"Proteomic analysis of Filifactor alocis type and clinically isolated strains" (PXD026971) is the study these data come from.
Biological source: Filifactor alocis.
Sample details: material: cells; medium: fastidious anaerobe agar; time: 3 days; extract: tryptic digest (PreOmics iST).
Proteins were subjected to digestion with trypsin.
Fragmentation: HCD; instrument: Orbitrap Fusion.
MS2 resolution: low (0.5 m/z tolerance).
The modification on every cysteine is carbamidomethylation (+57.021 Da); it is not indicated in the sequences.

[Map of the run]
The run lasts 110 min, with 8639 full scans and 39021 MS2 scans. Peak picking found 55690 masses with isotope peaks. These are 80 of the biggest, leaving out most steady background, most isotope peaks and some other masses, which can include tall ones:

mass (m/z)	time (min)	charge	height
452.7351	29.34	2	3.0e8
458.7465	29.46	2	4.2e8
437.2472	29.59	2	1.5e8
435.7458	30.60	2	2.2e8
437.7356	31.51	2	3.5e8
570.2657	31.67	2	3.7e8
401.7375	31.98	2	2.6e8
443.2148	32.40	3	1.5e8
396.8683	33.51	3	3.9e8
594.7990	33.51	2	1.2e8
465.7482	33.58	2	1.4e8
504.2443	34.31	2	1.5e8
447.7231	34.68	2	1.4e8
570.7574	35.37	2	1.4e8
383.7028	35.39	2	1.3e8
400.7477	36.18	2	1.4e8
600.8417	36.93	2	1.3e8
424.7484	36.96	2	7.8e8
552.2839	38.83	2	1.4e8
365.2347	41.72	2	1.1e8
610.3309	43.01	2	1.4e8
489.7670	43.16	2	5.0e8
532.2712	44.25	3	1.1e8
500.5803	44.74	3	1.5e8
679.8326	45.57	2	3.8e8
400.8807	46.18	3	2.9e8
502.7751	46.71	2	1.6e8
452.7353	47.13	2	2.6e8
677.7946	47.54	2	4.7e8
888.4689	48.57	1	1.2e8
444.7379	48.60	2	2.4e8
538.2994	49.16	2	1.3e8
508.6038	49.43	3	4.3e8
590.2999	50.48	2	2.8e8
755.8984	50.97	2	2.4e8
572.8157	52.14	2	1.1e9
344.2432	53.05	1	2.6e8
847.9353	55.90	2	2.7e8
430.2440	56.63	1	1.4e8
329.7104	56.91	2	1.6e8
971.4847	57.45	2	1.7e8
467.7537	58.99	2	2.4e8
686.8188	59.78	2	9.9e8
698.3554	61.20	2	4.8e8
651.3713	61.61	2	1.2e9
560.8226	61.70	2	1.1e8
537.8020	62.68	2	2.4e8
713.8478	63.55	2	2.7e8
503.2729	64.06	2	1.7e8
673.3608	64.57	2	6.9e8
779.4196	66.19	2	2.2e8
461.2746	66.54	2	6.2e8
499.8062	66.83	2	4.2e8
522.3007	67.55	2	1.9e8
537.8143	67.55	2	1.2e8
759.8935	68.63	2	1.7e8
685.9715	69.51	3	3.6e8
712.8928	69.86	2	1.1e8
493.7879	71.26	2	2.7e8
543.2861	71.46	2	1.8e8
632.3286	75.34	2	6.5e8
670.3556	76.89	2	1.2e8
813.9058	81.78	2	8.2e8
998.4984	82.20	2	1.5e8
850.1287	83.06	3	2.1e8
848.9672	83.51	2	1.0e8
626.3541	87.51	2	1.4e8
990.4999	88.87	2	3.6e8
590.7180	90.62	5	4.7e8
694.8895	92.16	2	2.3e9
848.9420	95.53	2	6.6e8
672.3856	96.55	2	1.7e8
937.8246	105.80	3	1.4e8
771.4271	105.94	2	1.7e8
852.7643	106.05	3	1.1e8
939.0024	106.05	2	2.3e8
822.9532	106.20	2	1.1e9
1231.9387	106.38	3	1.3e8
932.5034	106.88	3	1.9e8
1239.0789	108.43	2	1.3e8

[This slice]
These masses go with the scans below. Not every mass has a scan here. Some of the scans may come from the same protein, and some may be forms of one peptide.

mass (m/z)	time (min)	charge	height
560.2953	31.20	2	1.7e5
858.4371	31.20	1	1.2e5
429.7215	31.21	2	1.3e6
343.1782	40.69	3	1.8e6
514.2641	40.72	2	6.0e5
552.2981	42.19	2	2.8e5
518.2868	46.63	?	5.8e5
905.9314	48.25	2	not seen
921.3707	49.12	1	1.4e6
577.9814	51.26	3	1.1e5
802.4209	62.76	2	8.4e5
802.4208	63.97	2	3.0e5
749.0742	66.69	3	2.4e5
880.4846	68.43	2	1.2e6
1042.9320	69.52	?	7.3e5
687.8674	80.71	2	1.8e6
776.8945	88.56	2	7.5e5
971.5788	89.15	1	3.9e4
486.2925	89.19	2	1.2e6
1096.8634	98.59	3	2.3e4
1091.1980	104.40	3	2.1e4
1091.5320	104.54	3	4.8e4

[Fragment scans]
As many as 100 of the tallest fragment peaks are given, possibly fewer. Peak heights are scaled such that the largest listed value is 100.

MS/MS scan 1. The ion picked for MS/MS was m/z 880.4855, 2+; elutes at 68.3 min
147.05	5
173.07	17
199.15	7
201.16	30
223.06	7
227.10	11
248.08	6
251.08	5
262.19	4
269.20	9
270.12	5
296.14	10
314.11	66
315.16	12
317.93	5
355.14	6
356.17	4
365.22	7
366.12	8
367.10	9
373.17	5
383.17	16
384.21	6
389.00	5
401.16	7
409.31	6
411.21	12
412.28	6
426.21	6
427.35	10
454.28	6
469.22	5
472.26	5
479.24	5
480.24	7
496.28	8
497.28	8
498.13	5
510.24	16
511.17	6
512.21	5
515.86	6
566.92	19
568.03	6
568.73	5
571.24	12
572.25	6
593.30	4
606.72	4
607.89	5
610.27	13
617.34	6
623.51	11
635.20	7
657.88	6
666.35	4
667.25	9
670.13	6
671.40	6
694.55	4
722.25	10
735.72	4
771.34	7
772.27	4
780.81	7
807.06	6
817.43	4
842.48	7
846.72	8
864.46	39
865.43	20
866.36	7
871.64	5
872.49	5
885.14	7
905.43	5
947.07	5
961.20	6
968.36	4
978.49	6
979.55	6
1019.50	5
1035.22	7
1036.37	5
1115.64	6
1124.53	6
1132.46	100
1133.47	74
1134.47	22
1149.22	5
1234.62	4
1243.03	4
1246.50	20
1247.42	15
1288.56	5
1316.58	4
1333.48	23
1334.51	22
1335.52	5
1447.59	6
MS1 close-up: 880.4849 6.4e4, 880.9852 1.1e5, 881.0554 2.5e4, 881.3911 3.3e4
Sequence: SIILSNPGNPTGVVYTK [firm]
Peak assignments:
y11: 1132.46
y11 iso1: 1133.47
b3: 314.11
y8: 864.46
b2: 201.16
y13: 1333.48
y13 iso1: 1334.51
y12: 1246.50
y8 iso1: 865.43
y11²⁺: 566.92
a2: 173.07
y4: 510.24
y12 iso1: 1247.42
b6-H2O: 610.27
y3: 411.21
b4: 427.35
b3-H2O: 296.14
y13²⁺: 667.25
b5-H2O: 496.28
y9: 978.49
y4 iso1: 511.17
y2: 248.08
b4-H2O: 409.31
y1: 147.05
y6: 666.35
y13-NH3: 1316.58

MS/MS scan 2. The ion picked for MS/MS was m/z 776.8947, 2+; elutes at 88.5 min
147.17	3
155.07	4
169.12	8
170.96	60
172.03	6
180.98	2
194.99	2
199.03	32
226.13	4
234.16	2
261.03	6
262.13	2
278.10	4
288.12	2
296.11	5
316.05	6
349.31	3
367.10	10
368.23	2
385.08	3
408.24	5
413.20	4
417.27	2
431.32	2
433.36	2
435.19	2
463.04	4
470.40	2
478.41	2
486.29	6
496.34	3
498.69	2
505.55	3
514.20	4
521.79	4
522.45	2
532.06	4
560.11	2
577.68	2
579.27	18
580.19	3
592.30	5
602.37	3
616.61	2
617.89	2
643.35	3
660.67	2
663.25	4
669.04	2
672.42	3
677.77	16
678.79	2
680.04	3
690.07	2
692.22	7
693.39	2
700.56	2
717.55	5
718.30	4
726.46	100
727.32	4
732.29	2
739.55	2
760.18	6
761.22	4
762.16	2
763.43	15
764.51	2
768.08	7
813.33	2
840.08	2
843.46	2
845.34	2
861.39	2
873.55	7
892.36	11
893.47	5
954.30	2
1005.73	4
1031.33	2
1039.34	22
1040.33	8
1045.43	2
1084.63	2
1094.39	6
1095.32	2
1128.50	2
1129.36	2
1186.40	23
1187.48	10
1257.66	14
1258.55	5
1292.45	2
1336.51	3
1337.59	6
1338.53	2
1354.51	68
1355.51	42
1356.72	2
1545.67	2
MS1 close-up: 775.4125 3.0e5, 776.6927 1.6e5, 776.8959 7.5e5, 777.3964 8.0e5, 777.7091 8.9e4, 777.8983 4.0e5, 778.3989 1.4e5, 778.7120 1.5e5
Sequence: TPPAFFEALGNFNK [firm]
Peak assignments:
y13²⁺: 726.46
y12: 1354.51
a2: 170.96
y12 iso1: 1355.51
b2: 199.03
y10: 1186.40
y9: 1039.34
y5: 579.27
y12²⁺: 677.77
y7: 763.43
y11: 1257.66
y8: 892.36
y10 iso1: 1187.48
b4: 367.10
y9 iso1: 1040.33
y6: 692.22
y12-NH3: 1337.59
y2: 261.03
a5: 486.29
b3: 296.11
y11 iso1: 1258.55
y3: 408.24
y8 iso1: 893.47
b3-H2O: 278.10
b5: 514.20
y12-H2O: 1336.51
y5 iso1: 580.19
y1: 147.17
b6-H2O: 643.35
y12-NH3 iso1: 1338.53
y6 iso1: 693.39
b4 iso1: 368.23
b12: 1292.45
b10: 1031.33
b8-H2O: 843.46
b2-H2O: 180.98
b8: 861.39
y7 iso1: 764.51

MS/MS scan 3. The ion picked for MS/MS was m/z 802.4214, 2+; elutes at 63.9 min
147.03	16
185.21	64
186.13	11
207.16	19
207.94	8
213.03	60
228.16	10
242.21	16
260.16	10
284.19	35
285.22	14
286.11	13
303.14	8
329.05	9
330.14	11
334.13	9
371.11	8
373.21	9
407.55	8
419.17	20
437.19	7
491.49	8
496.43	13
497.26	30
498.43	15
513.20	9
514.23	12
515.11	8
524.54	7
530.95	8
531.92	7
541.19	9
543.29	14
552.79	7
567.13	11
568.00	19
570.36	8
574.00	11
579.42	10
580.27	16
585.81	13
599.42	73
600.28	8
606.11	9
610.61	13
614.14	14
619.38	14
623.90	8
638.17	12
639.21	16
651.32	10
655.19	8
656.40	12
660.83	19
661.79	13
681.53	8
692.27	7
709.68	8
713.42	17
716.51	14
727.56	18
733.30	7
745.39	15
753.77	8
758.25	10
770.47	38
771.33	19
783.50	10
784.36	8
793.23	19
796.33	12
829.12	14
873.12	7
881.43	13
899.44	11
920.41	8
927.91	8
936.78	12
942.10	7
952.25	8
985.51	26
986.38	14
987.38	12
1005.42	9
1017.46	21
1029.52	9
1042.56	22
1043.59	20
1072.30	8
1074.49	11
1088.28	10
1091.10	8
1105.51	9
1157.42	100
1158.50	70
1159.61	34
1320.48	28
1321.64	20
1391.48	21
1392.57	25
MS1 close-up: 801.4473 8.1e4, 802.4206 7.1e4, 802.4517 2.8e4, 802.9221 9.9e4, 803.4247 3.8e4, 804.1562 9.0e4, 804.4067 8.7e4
Sequence: VLAYDGSQGNPELIK [firm]
Peak assignments:
y11: 1157.42
y5: 599.42
y11 iso1: 1158.50
a2: 185.21
b2: 213.03
y7: 770.47
b3: 284.19
y12: 1320.48
y9: 985.51
y10: 1042.56
y12 iso1: 1321.64
a4: 419.17
y12²⁺: 660.83
y7 iso1: 771.33
y6: 713.42
y1: 147.03
y2-H2O: 242.21
b6: 619.38
y9 iso1: 986.38
y8-NH3: 881.43
a11: 1074.49
y11²⁺: 579.42
y2: 260.16
b10: 1005.42
y3: 373.21
y5 iso1: 600.28

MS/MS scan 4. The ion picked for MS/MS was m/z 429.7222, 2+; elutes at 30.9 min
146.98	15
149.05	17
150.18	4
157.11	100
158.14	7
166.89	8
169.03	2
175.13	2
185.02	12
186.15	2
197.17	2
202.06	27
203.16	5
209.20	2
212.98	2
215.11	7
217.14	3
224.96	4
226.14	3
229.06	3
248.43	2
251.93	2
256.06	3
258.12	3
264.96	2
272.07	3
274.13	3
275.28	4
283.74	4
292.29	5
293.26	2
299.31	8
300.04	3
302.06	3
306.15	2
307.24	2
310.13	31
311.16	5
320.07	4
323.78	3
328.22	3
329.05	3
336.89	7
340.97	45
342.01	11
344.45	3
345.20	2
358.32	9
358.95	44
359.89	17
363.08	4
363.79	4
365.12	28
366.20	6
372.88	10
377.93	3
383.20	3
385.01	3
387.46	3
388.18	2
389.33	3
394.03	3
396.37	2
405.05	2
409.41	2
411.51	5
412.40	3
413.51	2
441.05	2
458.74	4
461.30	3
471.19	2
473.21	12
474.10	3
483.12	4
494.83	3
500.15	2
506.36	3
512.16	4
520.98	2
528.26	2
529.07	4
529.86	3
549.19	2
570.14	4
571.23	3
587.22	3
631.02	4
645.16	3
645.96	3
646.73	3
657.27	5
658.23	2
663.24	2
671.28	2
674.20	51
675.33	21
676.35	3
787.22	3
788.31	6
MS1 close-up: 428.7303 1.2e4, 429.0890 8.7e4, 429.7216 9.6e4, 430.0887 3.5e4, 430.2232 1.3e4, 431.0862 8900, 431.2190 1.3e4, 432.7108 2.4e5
Sequence: AISNYYK [firm]
Peak assignments:
a2: 157.11
y5: 674.20
y2: 310.13
y5 iso1: 675.33
y1: 146.98
y3: 473.21
b2: 185.02
b2-H2O: 166.89
y4-NH3: 570.14
y4: 587.22
y3 iso1: 474.10
b3: 272.07
b5: 549.19

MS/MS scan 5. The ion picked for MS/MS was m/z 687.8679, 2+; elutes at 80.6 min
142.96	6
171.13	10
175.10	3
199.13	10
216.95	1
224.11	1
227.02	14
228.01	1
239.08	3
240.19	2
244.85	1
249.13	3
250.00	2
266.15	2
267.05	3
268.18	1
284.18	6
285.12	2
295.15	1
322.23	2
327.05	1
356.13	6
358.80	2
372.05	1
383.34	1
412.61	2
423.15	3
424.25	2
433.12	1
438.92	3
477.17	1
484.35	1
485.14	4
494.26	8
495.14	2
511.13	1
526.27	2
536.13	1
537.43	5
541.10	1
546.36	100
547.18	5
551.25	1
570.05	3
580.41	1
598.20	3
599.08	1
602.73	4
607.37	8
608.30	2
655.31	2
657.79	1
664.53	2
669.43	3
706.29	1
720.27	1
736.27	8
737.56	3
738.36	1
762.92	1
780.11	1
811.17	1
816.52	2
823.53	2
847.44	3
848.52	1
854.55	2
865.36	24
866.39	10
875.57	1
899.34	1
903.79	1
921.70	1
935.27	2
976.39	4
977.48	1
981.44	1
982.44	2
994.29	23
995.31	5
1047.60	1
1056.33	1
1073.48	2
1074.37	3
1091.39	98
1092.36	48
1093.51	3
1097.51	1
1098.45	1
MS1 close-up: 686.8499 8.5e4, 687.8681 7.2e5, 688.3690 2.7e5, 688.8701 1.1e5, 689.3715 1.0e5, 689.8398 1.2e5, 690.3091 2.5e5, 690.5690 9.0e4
Sequence: GLIPEEELATFR [firm]
Peak assignments:
y9²⁺: 546.36
y9: 1091.39
y9 iso1: 1092.36
y7: 865.36
y8: 994.29
b2: 171.13
y7 iso1: 866.39
y4: 494.26
y5: 607.37
y6: 736.27
a2: 142.96
b3: 284.18
y8 iso1: 995.31
y10²⁺: 602.73
y8-H2O: 976.39
y7-H2O: 847.44
y3: 423.15
y9-NH3: 1074.37
y1: 175.10
y5 iso1: 608.30
y2: 322.23
b3-H2O: 266.15
y4 iso1: 495.14
y9-H2O: 1073.48
y8-H2O iso1: 977.48
y7-H2O iso1: 848.52

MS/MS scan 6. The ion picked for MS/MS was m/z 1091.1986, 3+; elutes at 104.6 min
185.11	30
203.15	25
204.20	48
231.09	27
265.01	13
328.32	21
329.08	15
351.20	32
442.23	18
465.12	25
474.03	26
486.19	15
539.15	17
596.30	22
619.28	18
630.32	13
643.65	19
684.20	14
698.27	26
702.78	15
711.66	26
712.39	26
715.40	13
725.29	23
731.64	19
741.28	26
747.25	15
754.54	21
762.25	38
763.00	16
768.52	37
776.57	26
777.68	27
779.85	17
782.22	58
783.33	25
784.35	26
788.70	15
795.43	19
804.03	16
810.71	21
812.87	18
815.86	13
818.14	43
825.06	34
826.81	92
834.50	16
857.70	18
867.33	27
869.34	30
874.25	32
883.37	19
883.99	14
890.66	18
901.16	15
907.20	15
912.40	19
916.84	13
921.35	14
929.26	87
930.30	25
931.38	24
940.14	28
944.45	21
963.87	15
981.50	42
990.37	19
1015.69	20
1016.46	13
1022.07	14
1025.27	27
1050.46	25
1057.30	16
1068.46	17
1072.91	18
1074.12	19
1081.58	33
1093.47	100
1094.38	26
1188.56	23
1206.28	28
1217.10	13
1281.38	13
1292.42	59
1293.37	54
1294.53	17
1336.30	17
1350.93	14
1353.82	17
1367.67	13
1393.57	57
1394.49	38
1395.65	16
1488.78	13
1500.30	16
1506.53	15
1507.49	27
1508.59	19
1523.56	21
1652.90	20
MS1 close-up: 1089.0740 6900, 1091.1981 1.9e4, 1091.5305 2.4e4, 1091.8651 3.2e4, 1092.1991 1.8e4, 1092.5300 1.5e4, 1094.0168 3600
Sequence: MVTAANSGHPGGSLSGVEILTSLYFGEMNFGK [firm]
Peak assignments:
b18²⁺: 826.81
y8: 929.26
y11: 1292.42
y7: 782.22
y12: 1393.57
y11 iso1: 1293.37
y2: 204.20
b17²⁺: 762.25
y12 iso1: 1394.49
b23-H2O²⁺: 1081.58
y3: 351.20
b9: 869.34
b20²⁺: 940.14
b2: 231.09
b5: 474.03
y8 iso1: 930.30
a2: 203.15
y7 iso1: 783.33
y4: 465.12
y10-NH3: 1188.56
y6: 725.29
y5: 596.30
b17: 1523.56
b18: 1652.90
b19²⁺: 883.37
b21²⁺: 990.37
y8-NH3: 912.40
y13: 1506.53
b15: 1367.67

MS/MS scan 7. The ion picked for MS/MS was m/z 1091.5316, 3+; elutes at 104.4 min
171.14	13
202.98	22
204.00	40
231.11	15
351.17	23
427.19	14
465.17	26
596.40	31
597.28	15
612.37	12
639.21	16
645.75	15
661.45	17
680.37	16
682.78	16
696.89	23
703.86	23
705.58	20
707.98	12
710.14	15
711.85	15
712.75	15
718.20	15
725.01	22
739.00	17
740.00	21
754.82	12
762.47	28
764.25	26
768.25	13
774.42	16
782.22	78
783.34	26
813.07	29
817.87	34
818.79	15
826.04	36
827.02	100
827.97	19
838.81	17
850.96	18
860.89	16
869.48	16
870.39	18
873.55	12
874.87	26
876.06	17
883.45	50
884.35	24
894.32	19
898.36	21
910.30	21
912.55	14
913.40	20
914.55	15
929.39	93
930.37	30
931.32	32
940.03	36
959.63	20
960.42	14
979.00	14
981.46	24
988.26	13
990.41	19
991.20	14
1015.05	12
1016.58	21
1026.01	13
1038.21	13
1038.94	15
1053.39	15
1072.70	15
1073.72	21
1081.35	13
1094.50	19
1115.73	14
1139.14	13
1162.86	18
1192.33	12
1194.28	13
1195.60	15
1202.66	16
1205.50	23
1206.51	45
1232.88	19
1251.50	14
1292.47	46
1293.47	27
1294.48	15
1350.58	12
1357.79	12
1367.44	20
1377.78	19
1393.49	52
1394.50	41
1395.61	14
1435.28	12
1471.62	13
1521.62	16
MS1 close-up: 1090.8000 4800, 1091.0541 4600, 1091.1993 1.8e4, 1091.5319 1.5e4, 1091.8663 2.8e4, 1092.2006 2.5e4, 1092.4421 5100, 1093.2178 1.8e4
Sequence: MVTAANSGHPGGSLSGVEILTSLYFGEMNFGK picked at isotope +1 [firm]
Peak assignments:
b18²⁺: 827.02
y8: 929.39
y7: 782.22
y12: 1393.49
b19²⁺: 883.45
y11: 1292.47
y12 iso1: 1394.50
y2: 204.00
b20²⁺: 940.03
b18-H2O²⁺: 817.87
y8 iso1: 930.37
b17²⁺: 762.47
y11 iso1: 1293.47
y7 iso1: 783.34
y7-H2O: 764.25
y4: 465.17
y3: 351.17
b16-H2O²⁺: 703.86
y10: 1205.50
a2: 202.98
b21²⁺: 990.41
y30²⁺: 1521.62
b2: 231.11
y28²⁺: 1435.28

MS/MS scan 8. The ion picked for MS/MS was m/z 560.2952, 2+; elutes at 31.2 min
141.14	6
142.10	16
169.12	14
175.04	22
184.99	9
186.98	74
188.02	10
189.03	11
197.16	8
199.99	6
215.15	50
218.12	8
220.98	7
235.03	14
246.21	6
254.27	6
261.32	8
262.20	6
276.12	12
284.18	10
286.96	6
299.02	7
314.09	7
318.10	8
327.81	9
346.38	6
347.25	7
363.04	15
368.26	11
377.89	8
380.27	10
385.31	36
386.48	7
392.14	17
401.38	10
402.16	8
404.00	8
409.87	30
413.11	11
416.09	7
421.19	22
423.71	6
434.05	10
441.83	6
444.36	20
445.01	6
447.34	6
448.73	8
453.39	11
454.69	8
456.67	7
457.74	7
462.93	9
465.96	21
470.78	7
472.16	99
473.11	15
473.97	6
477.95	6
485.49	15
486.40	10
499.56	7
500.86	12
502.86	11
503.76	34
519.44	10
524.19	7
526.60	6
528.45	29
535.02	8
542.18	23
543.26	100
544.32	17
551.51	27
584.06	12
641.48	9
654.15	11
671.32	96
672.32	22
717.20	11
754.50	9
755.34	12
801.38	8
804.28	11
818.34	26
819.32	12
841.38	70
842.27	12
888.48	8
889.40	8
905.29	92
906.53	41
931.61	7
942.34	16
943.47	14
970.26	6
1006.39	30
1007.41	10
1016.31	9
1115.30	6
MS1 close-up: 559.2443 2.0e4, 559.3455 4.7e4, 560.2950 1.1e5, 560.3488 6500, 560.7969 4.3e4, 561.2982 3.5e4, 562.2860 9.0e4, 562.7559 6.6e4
Sequence: ITSM(+15.99)QASPIR [firm]
Peak assignments:
y5: 543.26
y4: 472.16
y6: 671.32
y8: 905.29
a2: 186.98
b2: 215.15
y3: 385.31
y9²⁺: 503.76
y7²⁺: 409.87
y9: 1006.39
precursor-H2O²⁺: 551.51
y7: 818.34
y1: 175.04
a4: 421.19
y6 iso1: 672.32
y5 iso1: 544.32
y4 iso1: 473.11
y7 iso1: 819.32
y8²⁺: 453.39
a8: 804.28
b7-H2O: 717.20
y9 iso1: 1007.41
b3-H2O: 284.18
b2-H2O: 197.16
y7-NH3: 801.38
y3 iso1: 386.48

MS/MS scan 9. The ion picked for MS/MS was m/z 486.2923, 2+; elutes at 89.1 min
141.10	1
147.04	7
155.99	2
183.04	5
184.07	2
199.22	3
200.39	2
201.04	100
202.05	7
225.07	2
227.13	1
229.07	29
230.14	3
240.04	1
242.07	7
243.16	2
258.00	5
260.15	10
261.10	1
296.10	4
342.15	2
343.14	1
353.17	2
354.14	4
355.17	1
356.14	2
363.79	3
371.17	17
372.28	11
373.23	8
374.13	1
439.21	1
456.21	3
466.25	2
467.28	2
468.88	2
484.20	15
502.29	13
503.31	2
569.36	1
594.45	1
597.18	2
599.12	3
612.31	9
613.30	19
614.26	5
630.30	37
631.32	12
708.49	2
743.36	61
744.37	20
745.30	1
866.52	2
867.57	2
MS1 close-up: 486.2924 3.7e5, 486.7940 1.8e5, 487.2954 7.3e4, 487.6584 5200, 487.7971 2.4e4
Sequence: DLIQEILK [firm]
Peak assignments:
a2: 201.04
y6: 743.36
y5: 630.30
b2: 229.07
y6 iso1: 744.37
y5-NH3: 613.30
y4-H2O: 484.20
y4: 502.29
y5 iso1: 631.32
y2: 260.15
y5-H2O: 612.31
y3: 373.23
y2-H2O: 242.07
y1: 147.04
y5-NH3 iso1: 614.26
b5: 599.12
b3: 342.15
y4 iso1: 503.31
y3 iso1: 374.13

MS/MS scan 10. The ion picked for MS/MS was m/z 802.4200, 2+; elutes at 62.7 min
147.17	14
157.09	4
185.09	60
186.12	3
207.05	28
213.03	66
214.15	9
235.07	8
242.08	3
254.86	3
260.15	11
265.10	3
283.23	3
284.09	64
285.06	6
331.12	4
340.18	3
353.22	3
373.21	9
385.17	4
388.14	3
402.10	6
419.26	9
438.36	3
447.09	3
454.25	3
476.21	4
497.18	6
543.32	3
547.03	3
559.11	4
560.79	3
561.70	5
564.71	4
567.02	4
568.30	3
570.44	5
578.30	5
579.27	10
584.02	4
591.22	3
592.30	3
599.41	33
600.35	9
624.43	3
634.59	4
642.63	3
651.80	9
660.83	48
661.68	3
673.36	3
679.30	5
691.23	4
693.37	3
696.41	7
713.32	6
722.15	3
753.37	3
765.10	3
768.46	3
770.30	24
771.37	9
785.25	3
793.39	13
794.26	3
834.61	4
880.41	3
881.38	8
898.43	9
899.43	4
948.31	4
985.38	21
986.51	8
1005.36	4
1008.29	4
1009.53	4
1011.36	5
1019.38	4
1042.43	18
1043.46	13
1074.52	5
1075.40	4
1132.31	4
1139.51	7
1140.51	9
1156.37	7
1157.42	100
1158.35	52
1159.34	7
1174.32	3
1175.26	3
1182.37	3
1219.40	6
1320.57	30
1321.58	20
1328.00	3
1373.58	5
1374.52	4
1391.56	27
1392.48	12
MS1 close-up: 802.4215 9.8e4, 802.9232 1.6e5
The same precursor as scan 3. Shared peaks include that scan's y6, y7, y9, y10, y11, y11²⁺, y12 and y12²⁺.
Sequence: VLAYDGSQGNPELIK [firm]
Peak assignments:
y11: 1157.42
b2: 213.03
b3: 284.09
a2: 185.09
y11 iso1: 1158.35
y12²⁺: 660.83
y5: 599.41
y12: 1320.57
y13: 1391.56
y7: 770.30
y9: 985.38
y12 iso1: 1321.58
y10: 1042.43
y1: 147.17
y10 iso1: 1043.46
precursor-H2O²⁺: 793.39
y13 iso1: 1392.48
y2: 260.15
y11²⁺: 579.27
y8: 898.43
y3: 373.21
y11-NH3: 1140.51
y12-H2O²⁺: 651.80
a4: 419.26
y5 iso1: 600.35
y7 iso1: 771.37
y9 iso1: 986.51
y8-NH3: 881.38
y11-H2O: 1139.51
y6: 713.32
y13-H2O: 1373.58
y8 iso1: 899.43
b10: 1005.36
y2-H2O: 242.08
a6: 591.22
y8-H2O: 880.41
b4: 447.09

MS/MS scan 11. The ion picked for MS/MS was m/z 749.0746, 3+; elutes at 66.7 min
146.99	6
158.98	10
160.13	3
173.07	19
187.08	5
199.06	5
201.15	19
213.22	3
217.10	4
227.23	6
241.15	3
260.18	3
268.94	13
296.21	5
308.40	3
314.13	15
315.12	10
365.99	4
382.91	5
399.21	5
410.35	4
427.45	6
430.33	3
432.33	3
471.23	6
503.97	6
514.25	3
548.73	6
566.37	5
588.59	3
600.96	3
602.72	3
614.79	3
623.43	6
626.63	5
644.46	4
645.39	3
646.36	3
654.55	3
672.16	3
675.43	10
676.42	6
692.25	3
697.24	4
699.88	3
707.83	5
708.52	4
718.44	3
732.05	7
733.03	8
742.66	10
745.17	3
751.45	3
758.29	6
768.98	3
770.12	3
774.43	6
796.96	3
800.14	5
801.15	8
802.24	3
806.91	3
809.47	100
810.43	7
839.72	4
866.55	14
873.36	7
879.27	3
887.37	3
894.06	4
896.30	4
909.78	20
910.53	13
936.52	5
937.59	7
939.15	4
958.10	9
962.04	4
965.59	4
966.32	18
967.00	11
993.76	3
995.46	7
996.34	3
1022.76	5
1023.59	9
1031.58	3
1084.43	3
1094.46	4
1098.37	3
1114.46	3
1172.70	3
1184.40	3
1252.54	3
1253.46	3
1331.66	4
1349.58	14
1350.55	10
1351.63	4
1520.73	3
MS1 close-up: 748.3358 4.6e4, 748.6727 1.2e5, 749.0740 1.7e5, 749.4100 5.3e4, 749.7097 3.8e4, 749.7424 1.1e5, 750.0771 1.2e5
Relative to scan 1, this peptide measures about 485.25 Da heavier. Shared peaks include scan 1's b2, b3 and y1. Moved by the same mass, divided by the ion's charge: scan 1's y4 to 995.46 (y8 here), y11²⁺ to 809.47 (y15²⁺ here), y13²⁺ to 909.78 (y17²⁺ here).
Sequence: SIILSNPGNPTGVVYTKDELK [firm]
Peak assignments:
y15²⁺: 809.47
y17²⁺: 909.78
b2: 201.15
a2: 173.07
y18²⁺: 966.32
b3: 314.13
y16²⁺: 866.55
y12 or b14: 1349.58
y12²⁺ or b14²⁺: 675.43
y8: 995.46
y1: 146.99
y2: 260.18
y14: 1520.73
y11: 1252.54
y8 iso1: 996.34
b5: 514.25

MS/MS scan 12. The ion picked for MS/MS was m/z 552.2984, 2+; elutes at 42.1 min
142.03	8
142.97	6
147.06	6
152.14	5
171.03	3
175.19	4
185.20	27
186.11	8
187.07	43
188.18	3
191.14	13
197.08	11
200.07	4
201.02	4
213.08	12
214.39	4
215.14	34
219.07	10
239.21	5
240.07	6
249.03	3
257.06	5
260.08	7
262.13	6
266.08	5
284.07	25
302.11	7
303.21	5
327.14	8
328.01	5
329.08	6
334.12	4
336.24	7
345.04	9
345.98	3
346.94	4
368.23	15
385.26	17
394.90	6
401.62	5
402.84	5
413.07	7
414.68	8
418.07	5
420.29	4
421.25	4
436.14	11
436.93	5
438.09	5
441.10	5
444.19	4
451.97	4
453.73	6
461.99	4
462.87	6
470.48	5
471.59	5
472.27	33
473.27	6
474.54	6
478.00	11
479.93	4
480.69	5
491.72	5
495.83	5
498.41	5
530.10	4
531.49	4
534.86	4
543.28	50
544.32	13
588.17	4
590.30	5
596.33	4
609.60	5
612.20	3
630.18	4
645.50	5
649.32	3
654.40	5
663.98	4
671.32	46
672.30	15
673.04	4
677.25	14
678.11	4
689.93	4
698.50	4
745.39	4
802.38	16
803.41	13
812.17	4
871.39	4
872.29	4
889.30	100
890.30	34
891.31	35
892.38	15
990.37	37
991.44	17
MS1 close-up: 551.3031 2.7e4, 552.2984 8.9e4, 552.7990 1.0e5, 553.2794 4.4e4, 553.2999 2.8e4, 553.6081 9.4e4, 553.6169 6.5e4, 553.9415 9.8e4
Compared with scan 8, the neutral mass is about 15.99 Da lighter. Shared peaks include scan 8's b2, y1, y3, y4 and y6. Moved by the same mass: that scan's y7 to 802.38, y8 to 889.30, y9 to 990.37.
Sequence: ITSMQASPIR [firm]
Peak assignments:
y8: 889.30
y6: 671.32
a2: 187.07
y9: 990.37
b2: 215.14
y8 iso1: 890.30
y4: 472.27
b3-H2O: 284.07
y9 iso1: 991.44
y3: 385.26
y7: 802.38
y6 iso1: 672.30
y3-NH3: 368.23
b2-H2O: 197.08
y8-H2O²⁺: 436.14
y6-H2O²⁺: 327.14
b3: 302.11
y4 iso1: 473.27
y1: 175.19
y8-H2O: 871.39

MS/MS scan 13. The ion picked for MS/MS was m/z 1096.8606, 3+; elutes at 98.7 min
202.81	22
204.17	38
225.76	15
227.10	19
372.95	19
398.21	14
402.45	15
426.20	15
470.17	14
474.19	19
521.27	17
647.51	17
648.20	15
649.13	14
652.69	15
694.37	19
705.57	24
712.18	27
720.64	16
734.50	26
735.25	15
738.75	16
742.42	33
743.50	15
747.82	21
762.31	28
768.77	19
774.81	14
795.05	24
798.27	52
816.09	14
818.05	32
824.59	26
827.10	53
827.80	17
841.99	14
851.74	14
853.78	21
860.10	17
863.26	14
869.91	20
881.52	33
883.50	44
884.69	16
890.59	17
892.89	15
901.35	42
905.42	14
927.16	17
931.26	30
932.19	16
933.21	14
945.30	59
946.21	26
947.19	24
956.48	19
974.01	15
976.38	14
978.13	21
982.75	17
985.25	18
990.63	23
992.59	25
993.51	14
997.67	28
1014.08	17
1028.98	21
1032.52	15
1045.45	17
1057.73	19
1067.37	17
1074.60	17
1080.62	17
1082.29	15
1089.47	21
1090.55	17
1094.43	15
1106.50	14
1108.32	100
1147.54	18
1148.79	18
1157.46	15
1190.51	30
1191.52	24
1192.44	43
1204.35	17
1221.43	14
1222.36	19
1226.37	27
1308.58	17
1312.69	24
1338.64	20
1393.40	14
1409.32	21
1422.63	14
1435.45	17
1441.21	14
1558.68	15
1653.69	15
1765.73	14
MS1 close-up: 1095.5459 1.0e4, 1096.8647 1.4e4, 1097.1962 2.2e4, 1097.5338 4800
Sequence: unknown

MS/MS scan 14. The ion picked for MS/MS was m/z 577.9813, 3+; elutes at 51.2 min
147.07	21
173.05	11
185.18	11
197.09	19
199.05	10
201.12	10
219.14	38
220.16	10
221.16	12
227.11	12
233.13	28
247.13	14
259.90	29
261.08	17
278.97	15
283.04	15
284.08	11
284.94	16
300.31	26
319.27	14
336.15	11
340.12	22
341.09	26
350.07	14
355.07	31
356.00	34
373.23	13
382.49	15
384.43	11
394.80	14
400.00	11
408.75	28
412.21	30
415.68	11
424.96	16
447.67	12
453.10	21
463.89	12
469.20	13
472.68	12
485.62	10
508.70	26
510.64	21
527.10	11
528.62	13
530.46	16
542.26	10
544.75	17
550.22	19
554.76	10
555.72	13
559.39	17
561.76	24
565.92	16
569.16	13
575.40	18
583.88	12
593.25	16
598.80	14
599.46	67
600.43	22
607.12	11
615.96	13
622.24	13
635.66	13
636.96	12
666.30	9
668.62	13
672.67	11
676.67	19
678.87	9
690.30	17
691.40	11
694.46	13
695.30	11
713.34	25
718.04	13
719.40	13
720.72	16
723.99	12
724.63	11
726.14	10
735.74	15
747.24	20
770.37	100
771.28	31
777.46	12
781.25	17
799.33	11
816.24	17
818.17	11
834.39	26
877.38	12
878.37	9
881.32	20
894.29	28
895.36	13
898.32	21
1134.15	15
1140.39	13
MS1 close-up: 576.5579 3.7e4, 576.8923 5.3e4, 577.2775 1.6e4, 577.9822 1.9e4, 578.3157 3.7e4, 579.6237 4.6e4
Against scan 3, the neutral mass is about 128.09 Da heavier. The peaks in common include scan 3's y1, y3, y5, y6 and y7. Shifted by that mass: that scan's b2 to 341.09 (b3 here), b3 to 412.21 (b4 here), b6 to 747.24 (b7 here).
Sequence: KVLAYDGSQGNPELIK [firm]
Peak assignments:
y7: 770.37
y5: 599.46
y7 iso1: 771.28
y3-H2O: 355.07
b4: 412.21
b8: 834.39
b3: 341.09
y6: 713.34
y5 iso1: 600.43
y8: 898.32
y1: 147.07
b7: 747.24
b5: 575.40
b6: 690.30
y3: 373.23
b12²⁺: 615.96

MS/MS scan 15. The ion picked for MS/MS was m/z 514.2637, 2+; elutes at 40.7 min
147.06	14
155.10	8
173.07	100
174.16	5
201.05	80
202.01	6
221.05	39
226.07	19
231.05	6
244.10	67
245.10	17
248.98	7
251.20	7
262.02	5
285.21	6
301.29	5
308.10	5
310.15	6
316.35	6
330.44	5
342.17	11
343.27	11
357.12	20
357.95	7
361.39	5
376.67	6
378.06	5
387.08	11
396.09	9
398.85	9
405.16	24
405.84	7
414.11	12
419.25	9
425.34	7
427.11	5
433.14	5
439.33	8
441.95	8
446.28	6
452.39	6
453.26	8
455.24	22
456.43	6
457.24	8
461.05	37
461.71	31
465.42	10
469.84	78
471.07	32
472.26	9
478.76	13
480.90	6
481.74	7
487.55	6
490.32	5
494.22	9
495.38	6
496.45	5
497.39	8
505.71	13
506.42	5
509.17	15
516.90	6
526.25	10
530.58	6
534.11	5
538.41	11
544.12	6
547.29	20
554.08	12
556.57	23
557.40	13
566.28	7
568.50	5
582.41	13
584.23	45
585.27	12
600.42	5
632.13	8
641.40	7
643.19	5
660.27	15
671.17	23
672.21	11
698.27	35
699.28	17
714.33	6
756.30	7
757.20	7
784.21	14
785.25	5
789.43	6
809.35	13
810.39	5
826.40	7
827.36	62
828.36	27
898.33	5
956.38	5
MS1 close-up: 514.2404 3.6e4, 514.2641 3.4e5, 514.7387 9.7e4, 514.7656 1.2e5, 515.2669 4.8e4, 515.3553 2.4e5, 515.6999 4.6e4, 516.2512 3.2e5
Sequence: AEEGFHLPK [firm]
Peak assignments:
a2: 173.07
b2: 201.05
y2: 244.10
y7: 827.36
y6: 698.27
y7 iso1: 828.36
b6: 671.17
y3: 357.12
y2-H2O: 226.07
y6 iso1: 699.28
y1: 147.06
b7: 784.21
y8²⁺: 478.76
y7-H2O: 809.35
y7²⁺: 414.11
b4: 387.08
b6 iso1: 672.21
y4: 494.22
a7: 756.30
b5: 534.11
y8: 956.38
b7 iso1: 785.25
a6: 643.19

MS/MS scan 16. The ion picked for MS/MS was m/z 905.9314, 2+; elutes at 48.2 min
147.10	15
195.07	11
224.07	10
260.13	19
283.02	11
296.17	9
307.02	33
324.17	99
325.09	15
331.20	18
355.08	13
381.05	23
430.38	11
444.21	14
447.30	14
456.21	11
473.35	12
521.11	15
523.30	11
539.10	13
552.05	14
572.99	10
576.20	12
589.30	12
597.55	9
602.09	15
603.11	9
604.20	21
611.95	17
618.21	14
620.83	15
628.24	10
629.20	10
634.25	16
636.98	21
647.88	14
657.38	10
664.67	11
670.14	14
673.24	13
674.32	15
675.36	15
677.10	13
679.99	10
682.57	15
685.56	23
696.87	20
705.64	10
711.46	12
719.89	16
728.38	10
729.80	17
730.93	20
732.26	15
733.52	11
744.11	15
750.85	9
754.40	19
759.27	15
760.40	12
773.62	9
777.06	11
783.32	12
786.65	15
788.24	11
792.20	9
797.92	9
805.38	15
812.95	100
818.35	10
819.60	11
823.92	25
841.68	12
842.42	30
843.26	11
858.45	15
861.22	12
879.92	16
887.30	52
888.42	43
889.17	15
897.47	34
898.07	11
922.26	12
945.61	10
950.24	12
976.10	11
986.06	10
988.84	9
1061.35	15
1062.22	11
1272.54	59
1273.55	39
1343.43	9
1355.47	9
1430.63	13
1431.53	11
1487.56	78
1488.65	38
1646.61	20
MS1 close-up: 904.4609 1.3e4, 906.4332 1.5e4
Sequence: WHGSAPNAEQCELALK [firm]
Peak assignments:
y15²⁺: 812.95
b2: 324.17
y14: 1487.56
y11: 1272.54
y11 iso1: 1273.55
y14 iso1: 1488.65
b3: 381.05
y11²⁺: 636.98
b15-H2O: 1646.61
y2: 260.13
y3: 331.20
b10-NH3 or y9: 1061.35
b5-H2O: 521.11
y1: 147.10
b7-H2O: 732.26
y4: 444.21
b6-H2O: 618.21
y13: 1430.63
b5: 539.10
y13 iso1: 1431.53
a2: 296.17

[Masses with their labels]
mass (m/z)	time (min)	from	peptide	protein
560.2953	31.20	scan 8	ITSM(+15.99)QASPIR	Aminotransferase (D6GSD5)
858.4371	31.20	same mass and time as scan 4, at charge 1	AISNYYK	Aminotransferase (D6GSD5)
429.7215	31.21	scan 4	AISNYYK	Aminotransferase (D6GSD5)
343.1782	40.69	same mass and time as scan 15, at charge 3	AEEGFHLPK	Aminotransferase (D6GSD5)
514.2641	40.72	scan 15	AEEGFHLPK	Aminotransferase (D6GSD5)
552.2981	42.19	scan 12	ITSMQASPIR	Aminotransferase (D6GSD5)
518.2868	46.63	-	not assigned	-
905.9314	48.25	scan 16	WHGSAPNAEQCELALK	Transketolase, thiamine diphosphate binding domain protein (D6GQZ5)
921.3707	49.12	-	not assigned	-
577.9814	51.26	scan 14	KVLAYDGSQGNPELIK	Aminotransferase (D6GSD5)
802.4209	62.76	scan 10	VLAYDGSQGNPELIK	Aminotransferase (D6GSD5)
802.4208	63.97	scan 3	VLAYDGSQGNPELIK	Aminotransferase (D6GSD5)
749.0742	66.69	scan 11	SIILSNPGNPTGVVYTKDELK	Aminotransferase (D6GSD5)
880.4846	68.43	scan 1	SIILSNPGNPTGVVYTK	Aminotransferase (D6GSD5)
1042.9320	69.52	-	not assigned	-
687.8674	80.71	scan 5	GLIPEEELATFR	Transketolase, thiamine diphosphate binding domain protein (D6GQZ5)
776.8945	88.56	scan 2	TPPAFFEALGNFNK	Aminotransferase (D6GSD5)
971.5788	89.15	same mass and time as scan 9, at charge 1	DLIQEILK	Aminotransferase (D6GSD5)
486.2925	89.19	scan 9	DLIQEILK	Aminotransferase (D6GSD5)
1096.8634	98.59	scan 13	not assigned	-
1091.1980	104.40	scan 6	MVTAANSGHPGGSLSGVEILTSLYFGEMNFGK	Transketolase, thiamine diphosphate binding domain protein (D6GQZ5)
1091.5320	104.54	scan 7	MVTAANSGHPGGSLSGVEILTSLYFGEMNFGK picked at isotope +1	Transketolase, thiamine diphosphate binding domain protein (D6GQZ5)

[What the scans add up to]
- Scans 1, 2, 3, 4, 8, 9, 10, 11, 12, 14 and 15: 9 peptides of Aminotransferase (HMPREF0389_00493, D6GSD5). These scans cover residues 7-16, 44-80, 143-151, 165-185 and 253-260 of its 397 residues.
- Scans 5, 6, 7 and 16: 3 peptides of Transketolase, thiamine diphosphate binding domain protein (HMPREF0389_01123, D6GQZ5). These scans cover residues 21-52, 82-93 and 252-267 of its 271 residues.